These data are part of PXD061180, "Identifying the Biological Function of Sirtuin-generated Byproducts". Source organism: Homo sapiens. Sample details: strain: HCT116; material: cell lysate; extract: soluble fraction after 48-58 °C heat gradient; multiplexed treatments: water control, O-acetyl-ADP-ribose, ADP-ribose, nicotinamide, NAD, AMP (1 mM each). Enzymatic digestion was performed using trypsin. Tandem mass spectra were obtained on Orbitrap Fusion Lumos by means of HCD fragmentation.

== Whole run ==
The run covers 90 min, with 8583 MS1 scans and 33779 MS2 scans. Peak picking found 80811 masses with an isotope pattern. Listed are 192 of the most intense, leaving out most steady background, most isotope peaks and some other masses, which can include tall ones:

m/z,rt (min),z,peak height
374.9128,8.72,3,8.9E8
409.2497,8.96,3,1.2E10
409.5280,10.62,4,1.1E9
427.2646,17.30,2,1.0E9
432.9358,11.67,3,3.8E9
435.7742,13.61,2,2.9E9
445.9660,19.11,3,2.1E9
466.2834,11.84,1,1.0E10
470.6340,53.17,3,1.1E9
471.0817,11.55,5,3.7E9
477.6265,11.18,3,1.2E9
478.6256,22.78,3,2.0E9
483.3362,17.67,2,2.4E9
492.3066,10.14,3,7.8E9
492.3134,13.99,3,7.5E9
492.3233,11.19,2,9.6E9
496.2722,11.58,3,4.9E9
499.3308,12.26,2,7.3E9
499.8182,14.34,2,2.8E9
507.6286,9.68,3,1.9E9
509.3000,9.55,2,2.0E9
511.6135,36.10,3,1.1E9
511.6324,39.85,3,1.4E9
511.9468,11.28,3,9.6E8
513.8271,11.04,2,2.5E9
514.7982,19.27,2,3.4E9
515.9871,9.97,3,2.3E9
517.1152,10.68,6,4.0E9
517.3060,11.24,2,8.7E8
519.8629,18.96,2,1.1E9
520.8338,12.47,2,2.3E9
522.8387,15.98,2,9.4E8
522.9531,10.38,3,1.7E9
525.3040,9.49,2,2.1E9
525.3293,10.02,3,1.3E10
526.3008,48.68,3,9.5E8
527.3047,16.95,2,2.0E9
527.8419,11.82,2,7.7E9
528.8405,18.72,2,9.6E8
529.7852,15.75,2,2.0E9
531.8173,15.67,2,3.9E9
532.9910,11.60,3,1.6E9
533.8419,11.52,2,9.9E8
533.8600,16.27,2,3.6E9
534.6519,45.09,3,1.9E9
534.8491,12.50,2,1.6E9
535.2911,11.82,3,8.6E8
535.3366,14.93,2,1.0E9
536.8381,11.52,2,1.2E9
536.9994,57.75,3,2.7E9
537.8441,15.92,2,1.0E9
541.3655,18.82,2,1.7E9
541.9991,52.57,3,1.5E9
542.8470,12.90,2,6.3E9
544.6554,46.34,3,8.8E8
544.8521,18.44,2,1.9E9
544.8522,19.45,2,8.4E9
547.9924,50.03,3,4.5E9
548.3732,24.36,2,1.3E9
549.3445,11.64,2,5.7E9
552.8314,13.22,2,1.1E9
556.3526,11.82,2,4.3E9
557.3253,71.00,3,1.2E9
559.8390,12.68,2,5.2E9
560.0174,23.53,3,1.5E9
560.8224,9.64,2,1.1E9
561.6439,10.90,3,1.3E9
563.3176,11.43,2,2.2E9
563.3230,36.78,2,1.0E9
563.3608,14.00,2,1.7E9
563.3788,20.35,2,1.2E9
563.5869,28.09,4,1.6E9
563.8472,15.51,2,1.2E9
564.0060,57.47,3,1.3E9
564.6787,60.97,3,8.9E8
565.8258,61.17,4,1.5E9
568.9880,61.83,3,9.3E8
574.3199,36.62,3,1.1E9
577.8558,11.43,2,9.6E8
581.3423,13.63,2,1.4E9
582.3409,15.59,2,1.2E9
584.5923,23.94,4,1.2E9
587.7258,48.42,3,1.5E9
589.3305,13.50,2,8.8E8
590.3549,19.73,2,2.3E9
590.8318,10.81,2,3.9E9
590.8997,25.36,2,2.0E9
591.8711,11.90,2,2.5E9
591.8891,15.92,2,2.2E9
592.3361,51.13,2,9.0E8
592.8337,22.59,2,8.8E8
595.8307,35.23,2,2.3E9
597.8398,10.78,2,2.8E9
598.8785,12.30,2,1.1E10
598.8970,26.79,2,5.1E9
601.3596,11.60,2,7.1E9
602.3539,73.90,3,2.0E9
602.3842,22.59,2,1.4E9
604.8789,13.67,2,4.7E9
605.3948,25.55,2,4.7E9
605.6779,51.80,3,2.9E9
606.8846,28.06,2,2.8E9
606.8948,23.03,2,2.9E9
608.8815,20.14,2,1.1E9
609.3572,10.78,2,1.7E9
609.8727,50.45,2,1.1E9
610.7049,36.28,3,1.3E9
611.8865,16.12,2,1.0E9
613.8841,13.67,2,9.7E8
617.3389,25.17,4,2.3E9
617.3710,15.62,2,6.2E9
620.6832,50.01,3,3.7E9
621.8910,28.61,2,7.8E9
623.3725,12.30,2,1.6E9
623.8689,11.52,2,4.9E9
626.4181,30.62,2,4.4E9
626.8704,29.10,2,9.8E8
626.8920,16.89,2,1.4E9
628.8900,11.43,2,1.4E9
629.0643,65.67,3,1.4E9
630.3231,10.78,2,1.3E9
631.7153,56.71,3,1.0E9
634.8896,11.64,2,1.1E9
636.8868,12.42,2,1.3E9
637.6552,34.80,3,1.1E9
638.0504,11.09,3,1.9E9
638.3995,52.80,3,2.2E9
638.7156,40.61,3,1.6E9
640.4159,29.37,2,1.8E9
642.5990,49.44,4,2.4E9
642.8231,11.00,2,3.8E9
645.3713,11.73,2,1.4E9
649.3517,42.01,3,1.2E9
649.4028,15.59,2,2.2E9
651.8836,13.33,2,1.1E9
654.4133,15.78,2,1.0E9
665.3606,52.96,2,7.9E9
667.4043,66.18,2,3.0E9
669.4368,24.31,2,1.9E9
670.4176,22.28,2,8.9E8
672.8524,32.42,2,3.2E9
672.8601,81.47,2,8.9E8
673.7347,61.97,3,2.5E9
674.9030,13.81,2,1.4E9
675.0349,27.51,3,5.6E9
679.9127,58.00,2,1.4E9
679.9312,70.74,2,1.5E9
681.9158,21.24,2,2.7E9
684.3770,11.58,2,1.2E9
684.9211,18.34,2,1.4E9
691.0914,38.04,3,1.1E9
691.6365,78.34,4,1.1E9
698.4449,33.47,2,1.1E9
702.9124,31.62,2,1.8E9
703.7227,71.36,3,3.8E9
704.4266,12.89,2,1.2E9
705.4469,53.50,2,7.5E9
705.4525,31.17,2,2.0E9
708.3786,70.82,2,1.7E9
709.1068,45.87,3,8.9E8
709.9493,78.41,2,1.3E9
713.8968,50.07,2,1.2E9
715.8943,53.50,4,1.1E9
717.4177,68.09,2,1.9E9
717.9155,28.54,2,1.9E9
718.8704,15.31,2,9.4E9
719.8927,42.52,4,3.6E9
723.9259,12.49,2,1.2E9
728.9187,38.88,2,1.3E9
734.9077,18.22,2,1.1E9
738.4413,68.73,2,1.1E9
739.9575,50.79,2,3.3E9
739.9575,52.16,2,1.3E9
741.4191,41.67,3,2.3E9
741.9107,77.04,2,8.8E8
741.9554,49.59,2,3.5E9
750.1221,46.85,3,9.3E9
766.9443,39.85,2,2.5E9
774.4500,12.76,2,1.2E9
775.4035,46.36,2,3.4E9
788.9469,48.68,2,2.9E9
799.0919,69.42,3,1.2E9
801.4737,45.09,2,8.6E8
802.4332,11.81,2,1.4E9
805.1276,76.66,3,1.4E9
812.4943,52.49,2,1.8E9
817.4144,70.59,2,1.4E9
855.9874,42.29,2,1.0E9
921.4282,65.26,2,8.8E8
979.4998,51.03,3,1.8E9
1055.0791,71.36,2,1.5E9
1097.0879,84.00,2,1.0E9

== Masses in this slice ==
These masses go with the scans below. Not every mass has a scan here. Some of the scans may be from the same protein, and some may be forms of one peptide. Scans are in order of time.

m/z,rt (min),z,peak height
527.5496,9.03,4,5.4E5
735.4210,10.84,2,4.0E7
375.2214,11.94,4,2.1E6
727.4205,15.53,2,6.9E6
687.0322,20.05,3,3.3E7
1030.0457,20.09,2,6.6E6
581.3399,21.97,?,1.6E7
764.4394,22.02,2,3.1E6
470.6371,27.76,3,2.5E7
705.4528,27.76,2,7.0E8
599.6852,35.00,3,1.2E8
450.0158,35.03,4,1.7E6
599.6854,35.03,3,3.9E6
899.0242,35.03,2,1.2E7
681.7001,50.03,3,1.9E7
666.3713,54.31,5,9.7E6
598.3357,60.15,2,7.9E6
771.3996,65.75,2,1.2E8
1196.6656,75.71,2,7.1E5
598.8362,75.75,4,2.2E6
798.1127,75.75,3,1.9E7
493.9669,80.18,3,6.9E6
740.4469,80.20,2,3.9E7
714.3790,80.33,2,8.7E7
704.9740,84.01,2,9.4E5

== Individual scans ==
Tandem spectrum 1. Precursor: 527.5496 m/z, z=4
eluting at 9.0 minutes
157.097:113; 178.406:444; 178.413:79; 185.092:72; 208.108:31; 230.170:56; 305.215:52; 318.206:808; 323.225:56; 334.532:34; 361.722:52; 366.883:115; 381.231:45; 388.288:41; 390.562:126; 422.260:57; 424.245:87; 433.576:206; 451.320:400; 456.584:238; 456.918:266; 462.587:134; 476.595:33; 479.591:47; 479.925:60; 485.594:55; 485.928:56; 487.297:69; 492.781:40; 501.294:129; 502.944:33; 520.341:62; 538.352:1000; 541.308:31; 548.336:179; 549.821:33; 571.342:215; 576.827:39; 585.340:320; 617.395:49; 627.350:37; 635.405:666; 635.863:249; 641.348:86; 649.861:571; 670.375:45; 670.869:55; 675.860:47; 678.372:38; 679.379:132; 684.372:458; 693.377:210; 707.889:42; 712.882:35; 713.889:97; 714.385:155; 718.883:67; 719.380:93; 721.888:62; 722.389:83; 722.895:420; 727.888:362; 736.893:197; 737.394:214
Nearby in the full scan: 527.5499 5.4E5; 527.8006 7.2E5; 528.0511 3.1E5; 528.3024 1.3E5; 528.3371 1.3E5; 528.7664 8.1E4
Peak identities: 538.352 [y2] | 318.206 [y3^2] | 635.405 [y3] | 649.861 [b9^2] | 684.372 [b10-H2O^2] | 451.320 [y1] | 727.888 [b11-H2O^2] | 585.340 [b8^2] | 737.394 [b11^2 M+1] | 693.377 [b10^2] | 433.576 [b9^3] | 736.893 [b11^2] | 462.587 [b10^3] | 501.294 [b6^2] | 390.562 [b8^3] | 366.883 [b7^3] | 157.097 [internal SP-CO] | 641.348 [b9-NH3^2] | 185.092 [internal SP] | 520.341 [y2-H2O] | 422.260 [b4^2] | 305.215 [intact tag] | 361.722 [y4^2] | 617.395 [y3-H2O] | 492.781 [b6-NH3^2] | 576.827 [b8-NH3^2] | 334.532 [b6^3] | 549.821 [b7^2] | 541.308 [b7-NH3^2]
Likeliest peptide: [TMTpro]-RRPESAPAESSPSK[TMTpro]
Match probability: 99%
Next best: none

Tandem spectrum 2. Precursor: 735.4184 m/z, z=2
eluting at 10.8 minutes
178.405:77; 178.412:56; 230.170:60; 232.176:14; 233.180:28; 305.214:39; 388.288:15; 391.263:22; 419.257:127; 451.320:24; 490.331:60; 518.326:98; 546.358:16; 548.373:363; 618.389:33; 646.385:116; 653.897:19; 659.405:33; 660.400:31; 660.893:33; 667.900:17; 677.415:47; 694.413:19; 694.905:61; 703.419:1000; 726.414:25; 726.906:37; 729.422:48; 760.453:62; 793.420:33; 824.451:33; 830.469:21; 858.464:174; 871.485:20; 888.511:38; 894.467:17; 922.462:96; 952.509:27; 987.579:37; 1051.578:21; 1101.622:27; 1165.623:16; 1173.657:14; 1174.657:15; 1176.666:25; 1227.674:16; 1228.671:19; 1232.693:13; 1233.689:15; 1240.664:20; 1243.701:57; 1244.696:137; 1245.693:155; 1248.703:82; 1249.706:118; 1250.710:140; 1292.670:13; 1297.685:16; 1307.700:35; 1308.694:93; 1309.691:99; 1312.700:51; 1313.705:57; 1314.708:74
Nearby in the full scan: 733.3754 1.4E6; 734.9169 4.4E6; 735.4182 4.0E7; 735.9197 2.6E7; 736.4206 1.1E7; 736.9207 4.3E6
Peak identities: 703.419 [p-CH4SO^2] | 548.373 [y2] | 858.464 [b5-CH4SO] | 419.257 [b1] | 646.385 [b3] | 518.326 [b2] | 922.462 [b5] | 760.453 [y4-CH4SO] | 490.331 [a2] | 729.422 [b4-CH4SO] | 677.415 [y3] | 305.214 [intact tag] | 888.511 [y5-CH4SO] | 987.579 [y6-CH4SO] | 726.906 [p-NH3^2] | 824.451 [y4] | 659.405 [y3-H2O] | 618.389 [a3] | 793.420 [b4] | 952.509 [y5] | 726.414 [p-H2O^2] | 451.320 [y1] | 391.263 [a1] | 1051.578 [y6] | 894.467 [a5]
Likeliest peptide: [TMTpro]-NVQM[Oxidation]EPK[TMTpro]
Match probability: 99%
Next best: none

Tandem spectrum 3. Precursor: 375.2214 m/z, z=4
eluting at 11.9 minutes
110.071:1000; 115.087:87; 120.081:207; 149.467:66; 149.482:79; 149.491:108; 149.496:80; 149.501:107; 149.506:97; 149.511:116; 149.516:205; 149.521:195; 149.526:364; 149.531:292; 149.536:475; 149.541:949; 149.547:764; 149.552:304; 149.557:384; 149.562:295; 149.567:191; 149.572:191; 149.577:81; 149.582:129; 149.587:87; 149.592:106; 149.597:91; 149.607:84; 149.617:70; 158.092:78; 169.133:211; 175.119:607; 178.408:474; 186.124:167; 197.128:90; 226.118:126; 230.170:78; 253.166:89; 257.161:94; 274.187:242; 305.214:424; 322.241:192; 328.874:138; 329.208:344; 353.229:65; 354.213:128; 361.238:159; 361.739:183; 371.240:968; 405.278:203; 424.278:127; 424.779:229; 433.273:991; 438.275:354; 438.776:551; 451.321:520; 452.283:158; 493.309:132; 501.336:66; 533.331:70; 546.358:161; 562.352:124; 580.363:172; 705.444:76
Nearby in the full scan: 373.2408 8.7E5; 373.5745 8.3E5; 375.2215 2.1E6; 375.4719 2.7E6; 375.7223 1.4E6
Peak identities: 110.071 [H immonium] | 371.240 [y3] | 175.119 [y1] | 305.214 [intact tag] | 438.275 [b5^2] | 274.187 [y2] | 120.081 [F immonium] | 186.124 [y3^2] | 361.238 [b3^2] | 452.283 [b1] | 354.213 [y3-NH3] | 257.161 [y2-NH3] | 158.092 [y1-NH3] | 353.229 [y3-H2O]
Likeliest peptide: [TMTpro]-FLRPGHDPVR
Match probability: 98%
Next best: none

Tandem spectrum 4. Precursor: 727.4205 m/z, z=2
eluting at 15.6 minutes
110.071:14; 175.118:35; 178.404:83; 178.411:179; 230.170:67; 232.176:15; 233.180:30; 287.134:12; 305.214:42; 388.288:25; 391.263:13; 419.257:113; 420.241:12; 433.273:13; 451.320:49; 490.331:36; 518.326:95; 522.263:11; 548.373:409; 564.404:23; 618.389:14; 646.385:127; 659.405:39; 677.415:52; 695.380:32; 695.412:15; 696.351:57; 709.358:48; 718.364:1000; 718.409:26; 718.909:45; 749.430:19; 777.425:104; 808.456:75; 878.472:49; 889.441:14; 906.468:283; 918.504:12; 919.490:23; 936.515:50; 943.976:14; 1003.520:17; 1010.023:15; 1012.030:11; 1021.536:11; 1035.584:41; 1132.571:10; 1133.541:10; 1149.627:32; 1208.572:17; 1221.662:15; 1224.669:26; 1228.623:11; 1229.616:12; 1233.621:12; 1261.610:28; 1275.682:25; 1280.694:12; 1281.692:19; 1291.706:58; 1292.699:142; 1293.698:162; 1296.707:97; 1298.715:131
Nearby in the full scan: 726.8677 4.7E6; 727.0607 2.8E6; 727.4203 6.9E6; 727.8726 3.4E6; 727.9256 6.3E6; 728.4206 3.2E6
Against scan 2, this peptide measures about 16.00 Da lighter. Shared peaks include that scan's b1, b2, b3, y1, y2 and y3. Moved by the same mass: scan 2's b4 to 777.425, b5 to 906.468, y4 to 808.456, y5 to 936.515, y6 to 1035.584.
Peak identities: 548.373 [y2] | 906.468 [b5] | 646.385 [b3] | 419.257 [b1] | 777.425 [b4] | 518.326 [b2] | 808.456 [y4] | 677.415 [y3] | 936.515 [y5] | 451.320 [y1] | 878.472 [a5] | 718.909 [p-NH3^2] | 305.214 [intact tag] | 1035.584 [y6] | 659.405 [y3-H2O] | 490.331 [a2] | 718.409 [p-H2O^2] | 919.490 [y5-NH3] | 749.430 [a4] | 1003.520 [b6] | 618.389 [a3] | 889.441 [b5-NH3] | 391.263 [a1] | 918.504 [y5-H2O]
Likeliest peptide: [TMTpro]-NVQMEPK[TMTpro]
Match probability: 99%
Next best: none

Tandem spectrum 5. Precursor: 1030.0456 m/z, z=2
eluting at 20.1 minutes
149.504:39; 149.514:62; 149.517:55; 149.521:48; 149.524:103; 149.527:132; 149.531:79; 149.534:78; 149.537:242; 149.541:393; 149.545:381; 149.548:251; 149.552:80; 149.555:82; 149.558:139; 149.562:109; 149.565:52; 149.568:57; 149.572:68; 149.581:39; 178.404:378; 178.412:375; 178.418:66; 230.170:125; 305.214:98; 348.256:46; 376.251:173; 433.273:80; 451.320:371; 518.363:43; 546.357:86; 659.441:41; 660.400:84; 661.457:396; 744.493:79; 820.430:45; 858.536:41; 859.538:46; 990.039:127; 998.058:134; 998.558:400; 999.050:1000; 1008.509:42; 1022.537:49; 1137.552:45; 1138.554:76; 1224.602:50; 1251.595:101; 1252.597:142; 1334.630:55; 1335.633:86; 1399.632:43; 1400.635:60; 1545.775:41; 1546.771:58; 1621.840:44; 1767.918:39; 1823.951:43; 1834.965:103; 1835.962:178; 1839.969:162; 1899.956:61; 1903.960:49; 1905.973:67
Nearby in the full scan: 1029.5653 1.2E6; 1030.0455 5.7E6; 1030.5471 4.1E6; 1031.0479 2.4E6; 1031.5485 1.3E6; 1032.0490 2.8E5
Peak identities: 661.457 [y3] | 451.320 [y1] | 376.251 [b1] | 1252.597 [b9 M+1] | 1251.595 [b9] | 305.214 [intact tag] | 1335.633 [b10-CH4SO M+1] | 546.357 [b3] | 660.400 [b4] | 433.273 [b2] | 744.493 [y4-CH4SO] | 1334.630 [b10-CH4SO] | 348.256 [a1] | 820.430 [b5] | 1137.552 [b8] | 518.363 [a3] | 1008.509 [b7] | 858.536 [y5-CH4SO]
Likeliest peptide: [TMTpro]-AGLNC[Carbamidomethyl]STENM[Oxidation]PIK[TMTpro]
Match probability: 99%
Next best: none

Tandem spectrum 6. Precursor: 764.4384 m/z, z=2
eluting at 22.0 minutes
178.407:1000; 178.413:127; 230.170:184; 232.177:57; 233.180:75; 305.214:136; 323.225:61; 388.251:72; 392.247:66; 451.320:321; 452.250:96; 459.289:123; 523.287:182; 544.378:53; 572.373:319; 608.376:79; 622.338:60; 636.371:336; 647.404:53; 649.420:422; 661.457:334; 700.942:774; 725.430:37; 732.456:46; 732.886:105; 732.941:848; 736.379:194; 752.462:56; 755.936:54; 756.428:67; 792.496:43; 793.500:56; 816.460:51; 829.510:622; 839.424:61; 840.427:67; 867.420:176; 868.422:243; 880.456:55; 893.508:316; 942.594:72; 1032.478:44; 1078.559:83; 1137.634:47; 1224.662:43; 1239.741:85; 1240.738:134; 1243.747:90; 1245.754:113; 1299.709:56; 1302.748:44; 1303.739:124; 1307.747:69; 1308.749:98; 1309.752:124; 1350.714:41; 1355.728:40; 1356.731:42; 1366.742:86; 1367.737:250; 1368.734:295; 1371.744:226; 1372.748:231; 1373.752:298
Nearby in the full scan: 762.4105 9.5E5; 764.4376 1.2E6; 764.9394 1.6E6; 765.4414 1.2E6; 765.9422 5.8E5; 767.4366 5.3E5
Peak identities: 661.457 [y3] | 451.320 [y1] | 736.379 [b4] | 867.420 [b5] | 305.214 [intact tag] | 392.247 [b1] | 839.424 [a5] | 622.338 [b3] | 792.496 [y4]
Likeliest peptide: [TMTpro]-STENMPIK[TMTpro]
Match probability: 65%
Next best: none

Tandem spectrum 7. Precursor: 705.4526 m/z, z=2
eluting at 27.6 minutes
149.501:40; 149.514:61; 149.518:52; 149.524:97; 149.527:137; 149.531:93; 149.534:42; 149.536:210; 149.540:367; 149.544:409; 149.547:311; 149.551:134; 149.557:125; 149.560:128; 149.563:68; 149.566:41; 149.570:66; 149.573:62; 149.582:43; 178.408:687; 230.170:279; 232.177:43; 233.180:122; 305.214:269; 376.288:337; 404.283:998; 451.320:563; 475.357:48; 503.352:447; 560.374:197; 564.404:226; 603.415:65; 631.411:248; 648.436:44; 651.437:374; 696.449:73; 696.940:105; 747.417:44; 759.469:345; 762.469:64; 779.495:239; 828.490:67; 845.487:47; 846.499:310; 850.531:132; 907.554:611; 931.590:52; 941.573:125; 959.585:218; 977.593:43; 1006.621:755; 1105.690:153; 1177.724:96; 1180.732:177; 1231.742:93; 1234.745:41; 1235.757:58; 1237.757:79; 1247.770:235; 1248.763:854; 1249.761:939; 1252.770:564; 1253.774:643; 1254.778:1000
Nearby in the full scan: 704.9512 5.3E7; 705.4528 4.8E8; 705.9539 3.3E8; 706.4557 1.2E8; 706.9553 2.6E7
Peak identities: 404.283 [b1] | 1006.621 [y7] | 907.554 [y6] | 451.320 [y1] | 503.352 [b2] | 651.437 [y3] | 759.469 [b5] | 376.288 [a1] | 846.499 [b6] | 305.214 [intact tag] | 631.411 [b4] | 779.495 [y4] | 564.404 [y2] | 959.585 [b7] | 560.374 [b3] | 850.531 [y5] | 941.573 [b7-H2O] | 696.940 [p-NH3^2] | 696.449 [p-H2O^2] | 828.490 [b6-H2O] | 603.415 [a4] | 762.469 [y4-NH3] | 931.590 [a7] | 475.357 [a2]
Likeliest peptide: [TMTpro]-VVGAQSLK[TMTpro]
Match probability: 99%
Next best: none

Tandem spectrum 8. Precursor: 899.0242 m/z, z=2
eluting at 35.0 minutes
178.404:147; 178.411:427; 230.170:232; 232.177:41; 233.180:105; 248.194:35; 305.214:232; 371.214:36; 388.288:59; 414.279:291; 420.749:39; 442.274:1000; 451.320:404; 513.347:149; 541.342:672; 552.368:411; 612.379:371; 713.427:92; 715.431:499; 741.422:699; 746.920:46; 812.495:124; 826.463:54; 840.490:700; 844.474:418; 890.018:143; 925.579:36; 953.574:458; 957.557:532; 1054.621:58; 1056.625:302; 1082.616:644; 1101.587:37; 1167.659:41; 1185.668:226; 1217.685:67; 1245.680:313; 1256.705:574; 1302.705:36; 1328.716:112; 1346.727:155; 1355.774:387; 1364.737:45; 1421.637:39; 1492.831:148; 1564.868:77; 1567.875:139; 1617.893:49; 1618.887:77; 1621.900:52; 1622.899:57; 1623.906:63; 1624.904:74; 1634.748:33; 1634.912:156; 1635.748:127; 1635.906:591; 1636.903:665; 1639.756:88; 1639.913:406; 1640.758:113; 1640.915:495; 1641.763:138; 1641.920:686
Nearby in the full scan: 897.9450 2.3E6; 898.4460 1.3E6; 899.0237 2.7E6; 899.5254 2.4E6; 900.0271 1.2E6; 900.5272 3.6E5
Peak identities: 442.274 [b1] | 840.490 [b5] | 741.422 [b4] | 541.342 [b2] | 1082.616 [b7] | 1256.705 [y8] | 957.557 [y5] | 715.431 [y3] | 953.574 [b6] | 844.474 [y4] | 552.368 [y2] | 451.320 [y1] | 1355.774 [y9] | 612.379 [b3] | 1245.680 [b8] | 1056.625 [y6] | 414.279 [a1] | 305.214 [intact tag] | 1185.668 [y7] | 1346.727 [b9] | 513.347 [a2] | 890.018 [p-H2O^2] | 812.495 [a5] | 1328.716 [b9-H2O] | 713.427 [a4] | 1217.685 [a8] | 1054.621 [a7] | 826.463 [y4-H2O] | 1167.659 [y7-H2O] | 420.749 [b5^2] | 925.579 [a6]
Likeliest peptide: [TMTpro]-HVAEVLEYTK[TMTpro]
Match probability: 99%
Next best: none

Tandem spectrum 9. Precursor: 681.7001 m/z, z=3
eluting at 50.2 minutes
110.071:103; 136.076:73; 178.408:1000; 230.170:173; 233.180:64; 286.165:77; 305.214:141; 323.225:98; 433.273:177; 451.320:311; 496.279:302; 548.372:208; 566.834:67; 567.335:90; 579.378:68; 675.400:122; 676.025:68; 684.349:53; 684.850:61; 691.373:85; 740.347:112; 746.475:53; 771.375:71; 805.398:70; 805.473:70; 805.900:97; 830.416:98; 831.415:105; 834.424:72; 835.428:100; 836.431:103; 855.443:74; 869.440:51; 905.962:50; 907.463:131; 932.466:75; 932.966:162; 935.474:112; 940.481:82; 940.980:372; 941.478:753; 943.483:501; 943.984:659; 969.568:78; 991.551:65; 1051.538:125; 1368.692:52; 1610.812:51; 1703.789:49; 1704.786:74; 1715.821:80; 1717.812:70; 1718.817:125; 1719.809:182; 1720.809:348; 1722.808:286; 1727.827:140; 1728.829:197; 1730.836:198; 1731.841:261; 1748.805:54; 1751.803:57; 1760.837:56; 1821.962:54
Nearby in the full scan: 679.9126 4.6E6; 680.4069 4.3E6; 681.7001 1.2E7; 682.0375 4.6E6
Peak identities: 451.320 [y1] | 433.273 [b2] | 305.214 [intact tag] | 907.463 [b6] | 834.424 [y12^2] | 676.025 [p-NH3^3] | 1610.812 [y11]
Likeliest peptide: [TMTpro]-AGLNC[Carbamidomethyl]STENMPIK[TMTpro]
Match probability: 90%
Next best: none

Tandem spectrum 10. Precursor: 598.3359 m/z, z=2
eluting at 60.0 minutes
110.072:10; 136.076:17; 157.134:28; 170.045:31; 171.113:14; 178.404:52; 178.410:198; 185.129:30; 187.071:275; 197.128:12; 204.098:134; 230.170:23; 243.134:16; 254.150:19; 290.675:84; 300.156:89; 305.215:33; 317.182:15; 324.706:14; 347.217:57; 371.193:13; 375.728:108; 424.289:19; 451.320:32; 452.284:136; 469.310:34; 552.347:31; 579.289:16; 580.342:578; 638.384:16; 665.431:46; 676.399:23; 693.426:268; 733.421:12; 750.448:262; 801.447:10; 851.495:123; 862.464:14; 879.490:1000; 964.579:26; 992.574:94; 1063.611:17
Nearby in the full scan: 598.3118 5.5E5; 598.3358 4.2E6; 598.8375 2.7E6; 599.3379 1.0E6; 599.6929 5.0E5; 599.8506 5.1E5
Peak identities: 879.490 [b5] | 580.342 [b2] | 187.071 [y2-NH3] | 693.426 [b3] | 750.448 [b4] | 452.284 [b1] | 204.098 [y2] | 851.495 [a5] | 992.574 [b6] | 300.156 [y3-NH3] | 665.431 [a3] | 305.215 [intact tag] | 552.347 [a2] | 185.129 [internal LA] | 157.134 [internal LA-CO] | 964.579 [a6] | 676.399 [b3-NH3] | 424.289 [a1] | 1063.611 [b7] | 243.134 [internal EL] | 317.182 [y3] | 171.113 [internal IG] | 862.464 [b5-NH3] | 371.193 [internal GELA] | 733.421 [b4-NH3]
Likeliest peptide: [TMTpro]-FQIGELAN
Match probability: 99%
Next best: none

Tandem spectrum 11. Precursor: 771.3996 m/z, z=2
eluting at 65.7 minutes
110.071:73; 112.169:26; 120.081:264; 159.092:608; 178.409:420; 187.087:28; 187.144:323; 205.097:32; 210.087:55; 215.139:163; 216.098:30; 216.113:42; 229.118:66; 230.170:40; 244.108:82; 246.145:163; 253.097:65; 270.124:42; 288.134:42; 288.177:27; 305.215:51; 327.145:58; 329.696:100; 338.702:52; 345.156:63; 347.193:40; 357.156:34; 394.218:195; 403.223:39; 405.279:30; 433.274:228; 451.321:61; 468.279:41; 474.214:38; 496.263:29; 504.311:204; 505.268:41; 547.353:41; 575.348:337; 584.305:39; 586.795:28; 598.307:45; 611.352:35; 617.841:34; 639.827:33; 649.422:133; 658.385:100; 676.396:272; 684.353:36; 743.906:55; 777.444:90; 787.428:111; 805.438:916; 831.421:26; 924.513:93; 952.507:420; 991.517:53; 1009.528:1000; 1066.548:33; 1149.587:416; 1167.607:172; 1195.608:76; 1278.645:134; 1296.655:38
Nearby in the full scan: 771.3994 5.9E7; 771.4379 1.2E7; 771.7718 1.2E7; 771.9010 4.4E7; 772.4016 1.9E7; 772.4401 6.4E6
Peak identities: 1009.528 [b7] | 805.438 [b5] | 159.092 [W immonium] | 952.507 [b6] | 575.348 [b3] | 187.144 [internal TL-CO] | 676.396 [b4] | 120.081 [F immonium] | 433.274 [b1] | 504.311 [b2] | 1167.607 [a8] | 215.139 [internal TL] | 246.145 [y2] | 1278.645 [b9-H2O] | 787.428 [b5-H2O] | 658.385 [b4-H2O] | 924.513 [a6] | 777.444 [a5] | 244.108 [internal GW] | 1195.608 [b8] | 229.118 [y2-NH3] | 345.156 [internal GWT] | 327.145 [internal GWT-H2O] | 991.517 [b7-H2O] | 305.215 [intact tag] | 288.134 [internal WT] | 270.124 [internal WT-H2O] | 216.113 [internal GW-CO] | 547.353 [a3] | 347.193 [y3] | 1296.655 [b9] | 205.097 [internal FG] | 405.279 [a1]
Likeliest peptide: [TMTpro]-QAATEFGWTLN
Match probability: 99%
Next best: none

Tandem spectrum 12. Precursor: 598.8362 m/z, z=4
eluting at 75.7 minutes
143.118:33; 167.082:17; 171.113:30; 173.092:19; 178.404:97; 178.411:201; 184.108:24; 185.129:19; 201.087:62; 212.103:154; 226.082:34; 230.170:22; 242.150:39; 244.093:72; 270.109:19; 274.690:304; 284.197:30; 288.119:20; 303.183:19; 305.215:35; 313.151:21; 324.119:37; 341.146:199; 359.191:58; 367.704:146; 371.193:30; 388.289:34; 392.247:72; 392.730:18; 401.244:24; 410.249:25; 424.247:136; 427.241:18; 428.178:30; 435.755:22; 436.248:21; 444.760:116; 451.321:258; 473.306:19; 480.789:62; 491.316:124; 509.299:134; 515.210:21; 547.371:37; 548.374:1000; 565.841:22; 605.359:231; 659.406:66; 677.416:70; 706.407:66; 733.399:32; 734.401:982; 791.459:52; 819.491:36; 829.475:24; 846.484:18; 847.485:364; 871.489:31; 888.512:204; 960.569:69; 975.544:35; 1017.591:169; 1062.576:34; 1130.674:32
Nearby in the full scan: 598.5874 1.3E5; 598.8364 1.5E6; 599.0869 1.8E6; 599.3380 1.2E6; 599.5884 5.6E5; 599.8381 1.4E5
Peak identities: 548.374 [y2] | 734.401 [b4] | 847.485 [b5] | 274.690 [y2^2] | 451.321 [y1] | 605.359 [b3] | 888.512 [y5] | 341.146 [internal PNE] | 1017.591 [b7] | 212.103 [internal PN] | 491.316 [b2] | 444.760 [y5^2] | 244.093 [internal NE] | 392.247 [b1] | 677.416 [y3] | 960.569 [b6] | 659.406 [y3-H2O] | 706.407 [a4] | 201.087 [internal AE] | 791.459 [y4] | 242.150 [internal GLA] | 819.491 [a5] | 305.215 [intact tag] | 975.544 [y6] | 226.082 [internal NE-H2O] | 1062.576 [y7] | 143.118 [internal LG-CO] | 1130.674 [b8] | 871.489 [y5-NH3] | 171.113 [internal LG] | 428.178 [internal SPNE] | 371.193 [internal GLAE] | 284.197 [internal ILG] | 829.475 [b5-H2O] | 184.108 [internal PN-CO] | 435.755 [y5-H2O^2] | 436.248 [y5-NH3^2] | 288.119 [internal AES] | 173.092 [internal AE-CO] | 473.306 [b2-H2O] | 185.129 [internal LA] | 270.109 [internal AES-H2O]
Likeliest peptide: [TMTpro]-SVNEILGLAESSPNEPK[TMTpro]
Match probability: 99%
Next best: none

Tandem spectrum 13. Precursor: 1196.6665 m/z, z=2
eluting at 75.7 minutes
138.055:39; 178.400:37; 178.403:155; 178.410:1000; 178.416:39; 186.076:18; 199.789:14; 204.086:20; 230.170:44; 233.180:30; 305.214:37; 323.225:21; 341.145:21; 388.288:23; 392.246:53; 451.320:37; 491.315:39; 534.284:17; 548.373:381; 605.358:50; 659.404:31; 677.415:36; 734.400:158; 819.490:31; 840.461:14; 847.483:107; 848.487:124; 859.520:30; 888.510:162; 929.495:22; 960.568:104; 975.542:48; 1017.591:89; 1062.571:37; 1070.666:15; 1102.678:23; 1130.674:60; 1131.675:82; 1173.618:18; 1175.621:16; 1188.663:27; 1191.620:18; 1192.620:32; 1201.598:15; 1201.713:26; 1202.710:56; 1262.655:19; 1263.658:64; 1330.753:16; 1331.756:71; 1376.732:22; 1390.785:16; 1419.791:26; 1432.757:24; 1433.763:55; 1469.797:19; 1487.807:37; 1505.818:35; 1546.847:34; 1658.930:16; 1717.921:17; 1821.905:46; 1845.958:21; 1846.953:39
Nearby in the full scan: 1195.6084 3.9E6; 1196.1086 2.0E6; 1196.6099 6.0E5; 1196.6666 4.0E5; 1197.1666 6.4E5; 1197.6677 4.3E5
Same neutral mass as scan 12, in a different charge state and at about the same time. The peaks in common include scan 12's b7, b8, y1, y2, y3, y5, y6 and y7.
Peak identities: 548.373 [y2] | 888.510 [y5] | 734.400 [b4] | 847.483 [b5] | 960.568 [b6] | 1017.591 [b7] | 1131.675 [b8 M+1] | 1130.674 [b8] | 392.246 [b1] | 605.358 [b3] | 975.542 [y6] | 491.315 [b2] | 1062.571 [y7] | 305.214 [intact tag] | 451.320 [y1] | 677.415 [y3] | 819.490 [a5] | 659.404 [y3-H2O] | 1201.713 [b9] | 1432.757 [y11] | 1102.678 [a8] | 341.145 [internal PNE] | 1262.655 [y9] | 1191.620 [y8] | 1330.753 [b10] | 1658.930 [y13]
Likeliest peptide: [TMTpro]-SVNEILGLAESSPNEPK[TMTpro]
Match probability: 99%
Next best: none

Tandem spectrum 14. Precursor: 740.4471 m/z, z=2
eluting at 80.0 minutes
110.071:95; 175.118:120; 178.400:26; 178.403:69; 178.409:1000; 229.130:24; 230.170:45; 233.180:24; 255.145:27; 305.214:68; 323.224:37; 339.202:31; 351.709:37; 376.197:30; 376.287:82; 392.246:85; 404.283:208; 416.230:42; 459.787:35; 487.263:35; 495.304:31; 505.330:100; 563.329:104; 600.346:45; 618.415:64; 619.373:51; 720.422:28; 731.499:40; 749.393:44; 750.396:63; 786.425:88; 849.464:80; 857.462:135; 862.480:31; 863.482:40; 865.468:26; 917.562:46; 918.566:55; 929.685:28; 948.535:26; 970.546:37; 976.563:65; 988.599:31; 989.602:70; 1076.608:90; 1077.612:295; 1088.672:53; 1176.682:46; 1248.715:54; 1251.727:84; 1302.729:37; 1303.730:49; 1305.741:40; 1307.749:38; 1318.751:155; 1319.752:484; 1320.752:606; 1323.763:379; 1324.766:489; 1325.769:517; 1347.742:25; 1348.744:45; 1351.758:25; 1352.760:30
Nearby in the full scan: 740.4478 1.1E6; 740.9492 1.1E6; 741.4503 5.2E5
Peak identities: 404.283 [b1] | 175.118 [y1] | 563.329 [y5] | 505.330 [b2] | 1076.608 [y10] | 376.287 [a1] | 305.214 [intact tag] | 618.415 [b3] | 917.562 [b6] | 749.393 [y7] | 731.499 [b4] | 862.480 [y8] | 988.599 [b7] | 376.197 [y3-NH3] | 229.130 [y2-NH3]
Likeliest peptide: [TMTpro]-VTLIGEAVFAR
Match probability: 90%
Next best: none

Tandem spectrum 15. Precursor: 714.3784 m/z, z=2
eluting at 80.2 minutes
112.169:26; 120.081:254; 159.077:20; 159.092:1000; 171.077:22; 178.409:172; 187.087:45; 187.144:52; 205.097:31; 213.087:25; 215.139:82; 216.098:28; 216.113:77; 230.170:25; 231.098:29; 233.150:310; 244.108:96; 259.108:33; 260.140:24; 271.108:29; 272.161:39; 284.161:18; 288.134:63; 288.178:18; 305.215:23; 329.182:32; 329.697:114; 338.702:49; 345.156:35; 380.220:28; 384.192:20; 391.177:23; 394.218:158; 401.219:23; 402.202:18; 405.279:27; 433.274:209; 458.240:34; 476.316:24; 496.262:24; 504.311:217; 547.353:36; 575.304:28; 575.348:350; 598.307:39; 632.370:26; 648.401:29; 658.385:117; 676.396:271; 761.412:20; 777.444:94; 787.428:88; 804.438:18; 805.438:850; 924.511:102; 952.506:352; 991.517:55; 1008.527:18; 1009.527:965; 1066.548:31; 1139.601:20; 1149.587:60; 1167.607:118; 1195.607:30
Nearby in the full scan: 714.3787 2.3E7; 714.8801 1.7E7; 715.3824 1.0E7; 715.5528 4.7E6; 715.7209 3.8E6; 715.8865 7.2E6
Compared with scan 11, the neutral mass is about 114.04 Da lighter. The peaks in common include that scan's b1, b2, b3, b4, b5, b6, b7 and b8. Moved by the same mass: scan 11's y3 to 233.150 (y2 here).
Peak identities: 159.092 [W immonium] | 1009.527 [b7] | 805.438 [b5] | 952.506 [b6] | 575.348 [b3] | 233.150 [y2] | 676.396 [b4] | 120.081 [F immonium] | 504.311 [b2] | 433.274 [b1] | 1167.607 [a8] | 658.385 [b4-H2O] | 924.511 [a6] | 244.108 [internal GW] | 777.444 [a5] | 787.428 [b5-H2O] | 215.139 [y2-H2O] | 216.113 [internal GW-CO] | 288.134 [internal WT] | 991.517 [b7-H2O] | 547.353 [a3] | 345.156 [internal GWT] | 458.240 [y4-H2O] | 205.097 [internal FG] | 1195.607 [b8] | 231.098 [internal TE] | 648.401 [a4] | 405.279 [a1] | 213.087 [internal TE-H2O] | 260.140 [internal WT-CO] | 476.316 [a2] | 305.215 [intact tag] | 391.177 [internal FGW] | 401.219 [y3-H2O]
Likeliest peptide: [TMTpro]-QAATEFGWTL
Match probability: 99%
Next best: none

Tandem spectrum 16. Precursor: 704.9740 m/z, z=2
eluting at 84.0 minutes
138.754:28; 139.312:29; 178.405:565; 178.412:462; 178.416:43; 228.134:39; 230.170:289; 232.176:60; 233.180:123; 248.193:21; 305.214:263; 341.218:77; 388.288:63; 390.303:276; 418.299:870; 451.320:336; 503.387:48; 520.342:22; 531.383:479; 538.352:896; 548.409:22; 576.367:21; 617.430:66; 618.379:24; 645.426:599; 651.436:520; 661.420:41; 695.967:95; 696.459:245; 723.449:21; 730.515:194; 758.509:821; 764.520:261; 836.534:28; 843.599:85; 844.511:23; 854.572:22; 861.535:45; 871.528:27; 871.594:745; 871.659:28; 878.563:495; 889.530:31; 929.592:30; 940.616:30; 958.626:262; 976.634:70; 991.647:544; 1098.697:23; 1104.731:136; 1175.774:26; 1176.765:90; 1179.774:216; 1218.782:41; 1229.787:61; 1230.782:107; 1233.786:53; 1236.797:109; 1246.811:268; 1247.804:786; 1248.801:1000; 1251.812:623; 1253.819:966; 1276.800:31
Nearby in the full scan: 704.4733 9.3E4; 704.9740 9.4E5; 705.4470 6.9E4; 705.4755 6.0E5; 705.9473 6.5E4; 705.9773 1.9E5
Peak identities: 538.352 [y2] | 418.299 [b1] | 758.509 [b4] | 871.594 [b5] | 645.426 [b3] | 991.647 [y6] | 651.436 [y3] | 878.563 [y5] | 531.383 [b2] | 451.320 [y1] | 390.303 [a1] | 305.214 [intact tag] | 958.626 [b6] | 764.520 [y4] | 696.459 [p-NH3^2] | 730.515 [a4] | 695.967 [p-H2O^2] | 843.599 [a5] | 341.218 [internal LNL] | 617.430 [a3] | 503.387 [a2] | 861.535 [y5-NH3] | 228.134 [internal LN] | 940.616 [b6-H2O] | 520.342 [y2-H2O] | 854.572 [b5-NH3]
Likeliest peptide: [TMTpro]-LLNLISK[TMTpro]
Match probability: 98%
Next best: none

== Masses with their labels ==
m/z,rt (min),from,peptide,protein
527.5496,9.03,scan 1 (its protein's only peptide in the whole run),[TMTpro]-RRPESAPAESSPSK[TMTpro],SOS1 (rests on one peptide)
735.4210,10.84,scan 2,[TMTpro]-NVQM[Oxidation]EPK[TMTpro],EIF2S1
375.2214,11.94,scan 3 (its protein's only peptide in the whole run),[TMTpro]-FLRPGHDPVR,LLGL2 (rests on one peptide)
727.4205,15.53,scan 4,[TMTpro]-NVQMEPK[TMTpro],EIF2S1
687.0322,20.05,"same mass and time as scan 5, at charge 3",[TMTpro]-AGLNC[Carbamidomethyl]STENM[Oxidation]PIK[TMTpro],EIF2S1
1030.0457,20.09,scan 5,[TMTpro]-AGLNC[Carbamidomethyl]STENM[Oxidation]PIK[TMTpro],EIF2S1
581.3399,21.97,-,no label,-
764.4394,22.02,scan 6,[TMTpro]-STENMPIK[TMTpro] (uncertain),"EIF2S1, if the peptide is right"
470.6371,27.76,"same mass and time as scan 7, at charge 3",[TMTpro]-VVGAQSLK[TMTpro],PGD
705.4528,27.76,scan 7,[TMTpro]-VVGAQSLK[TMTpro],PGD
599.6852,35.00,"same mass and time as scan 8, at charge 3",[TMTpro]-HVAEVLEYTK[TMTpro],EIF2S1
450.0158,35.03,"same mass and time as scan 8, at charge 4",[TMTpro]-HVAEVLEYTK[TMTpro],EIF2S1
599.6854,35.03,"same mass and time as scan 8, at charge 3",[TMTpro]-HVAEVLEYTK[TMTpro],EIF2S1
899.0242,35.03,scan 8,[TMTpro]-HVAEVLEYTK[TMTpro],EIF2S1
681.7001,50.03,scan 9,[TMTpro]-AGLNC[Carbamidomethyl]STENMPIK[TMTpro],EIF2S1
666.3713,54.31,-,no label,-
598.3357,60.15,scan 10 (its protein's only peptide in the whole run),[TMTpro]-FQIGELAN,FNBP4 (rests on one peptide)
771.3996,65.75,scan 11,[TMTpro]-QAATEFGWTLN,PGD
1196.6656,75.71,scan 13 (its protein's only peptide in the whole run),[TMTpro]-SVNEILGLAESSPNEPK[TMTpro],CAAP1 (rests on one peptide)
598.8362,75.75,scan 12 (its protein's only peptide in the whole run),[TMTpro]-SVNEILGLAESSPNEPK[TMTpro],CAAP1 (rests on one peptide)
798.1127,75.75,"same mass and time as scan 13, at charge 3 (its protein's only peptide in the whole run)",[TMTpro]-SVNEILGLAESSPNEPK[TMTpro],CAAP1 (rests on one peptide)
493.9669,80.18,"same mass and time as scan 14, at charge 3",[TMTpro]-VTLIGEAVFAR,PGD
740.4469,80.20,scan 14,[TMTpro]-VTLIGEAVFAR,PGD
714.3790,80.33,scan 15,[TMTpro]-QAATEFGWTL,PGD
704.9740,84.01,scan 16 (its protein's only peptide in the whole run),[TMTpro]-LLNLISK[TMTpro],PMAIP1 (rests on one peptide)

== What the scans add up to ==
- Scans 2, 4, 5, 8 and 9: 3 peptides of Eukaryotic translation initiation factor 2 subunit 1 (EIF2S1, P05198). These scans cover residues 114-123, 214-226 and 270-276 of its 315 residues. Scan 6 may belong here too.
- Scans 7, 11, 14 and 15: 4 peptides of 6-phosphogluconate dehydrogenase, decarboxylating (PGD, P52209). These scans cover residues 52-59, 278-288 and 344-354 of its 483 residues.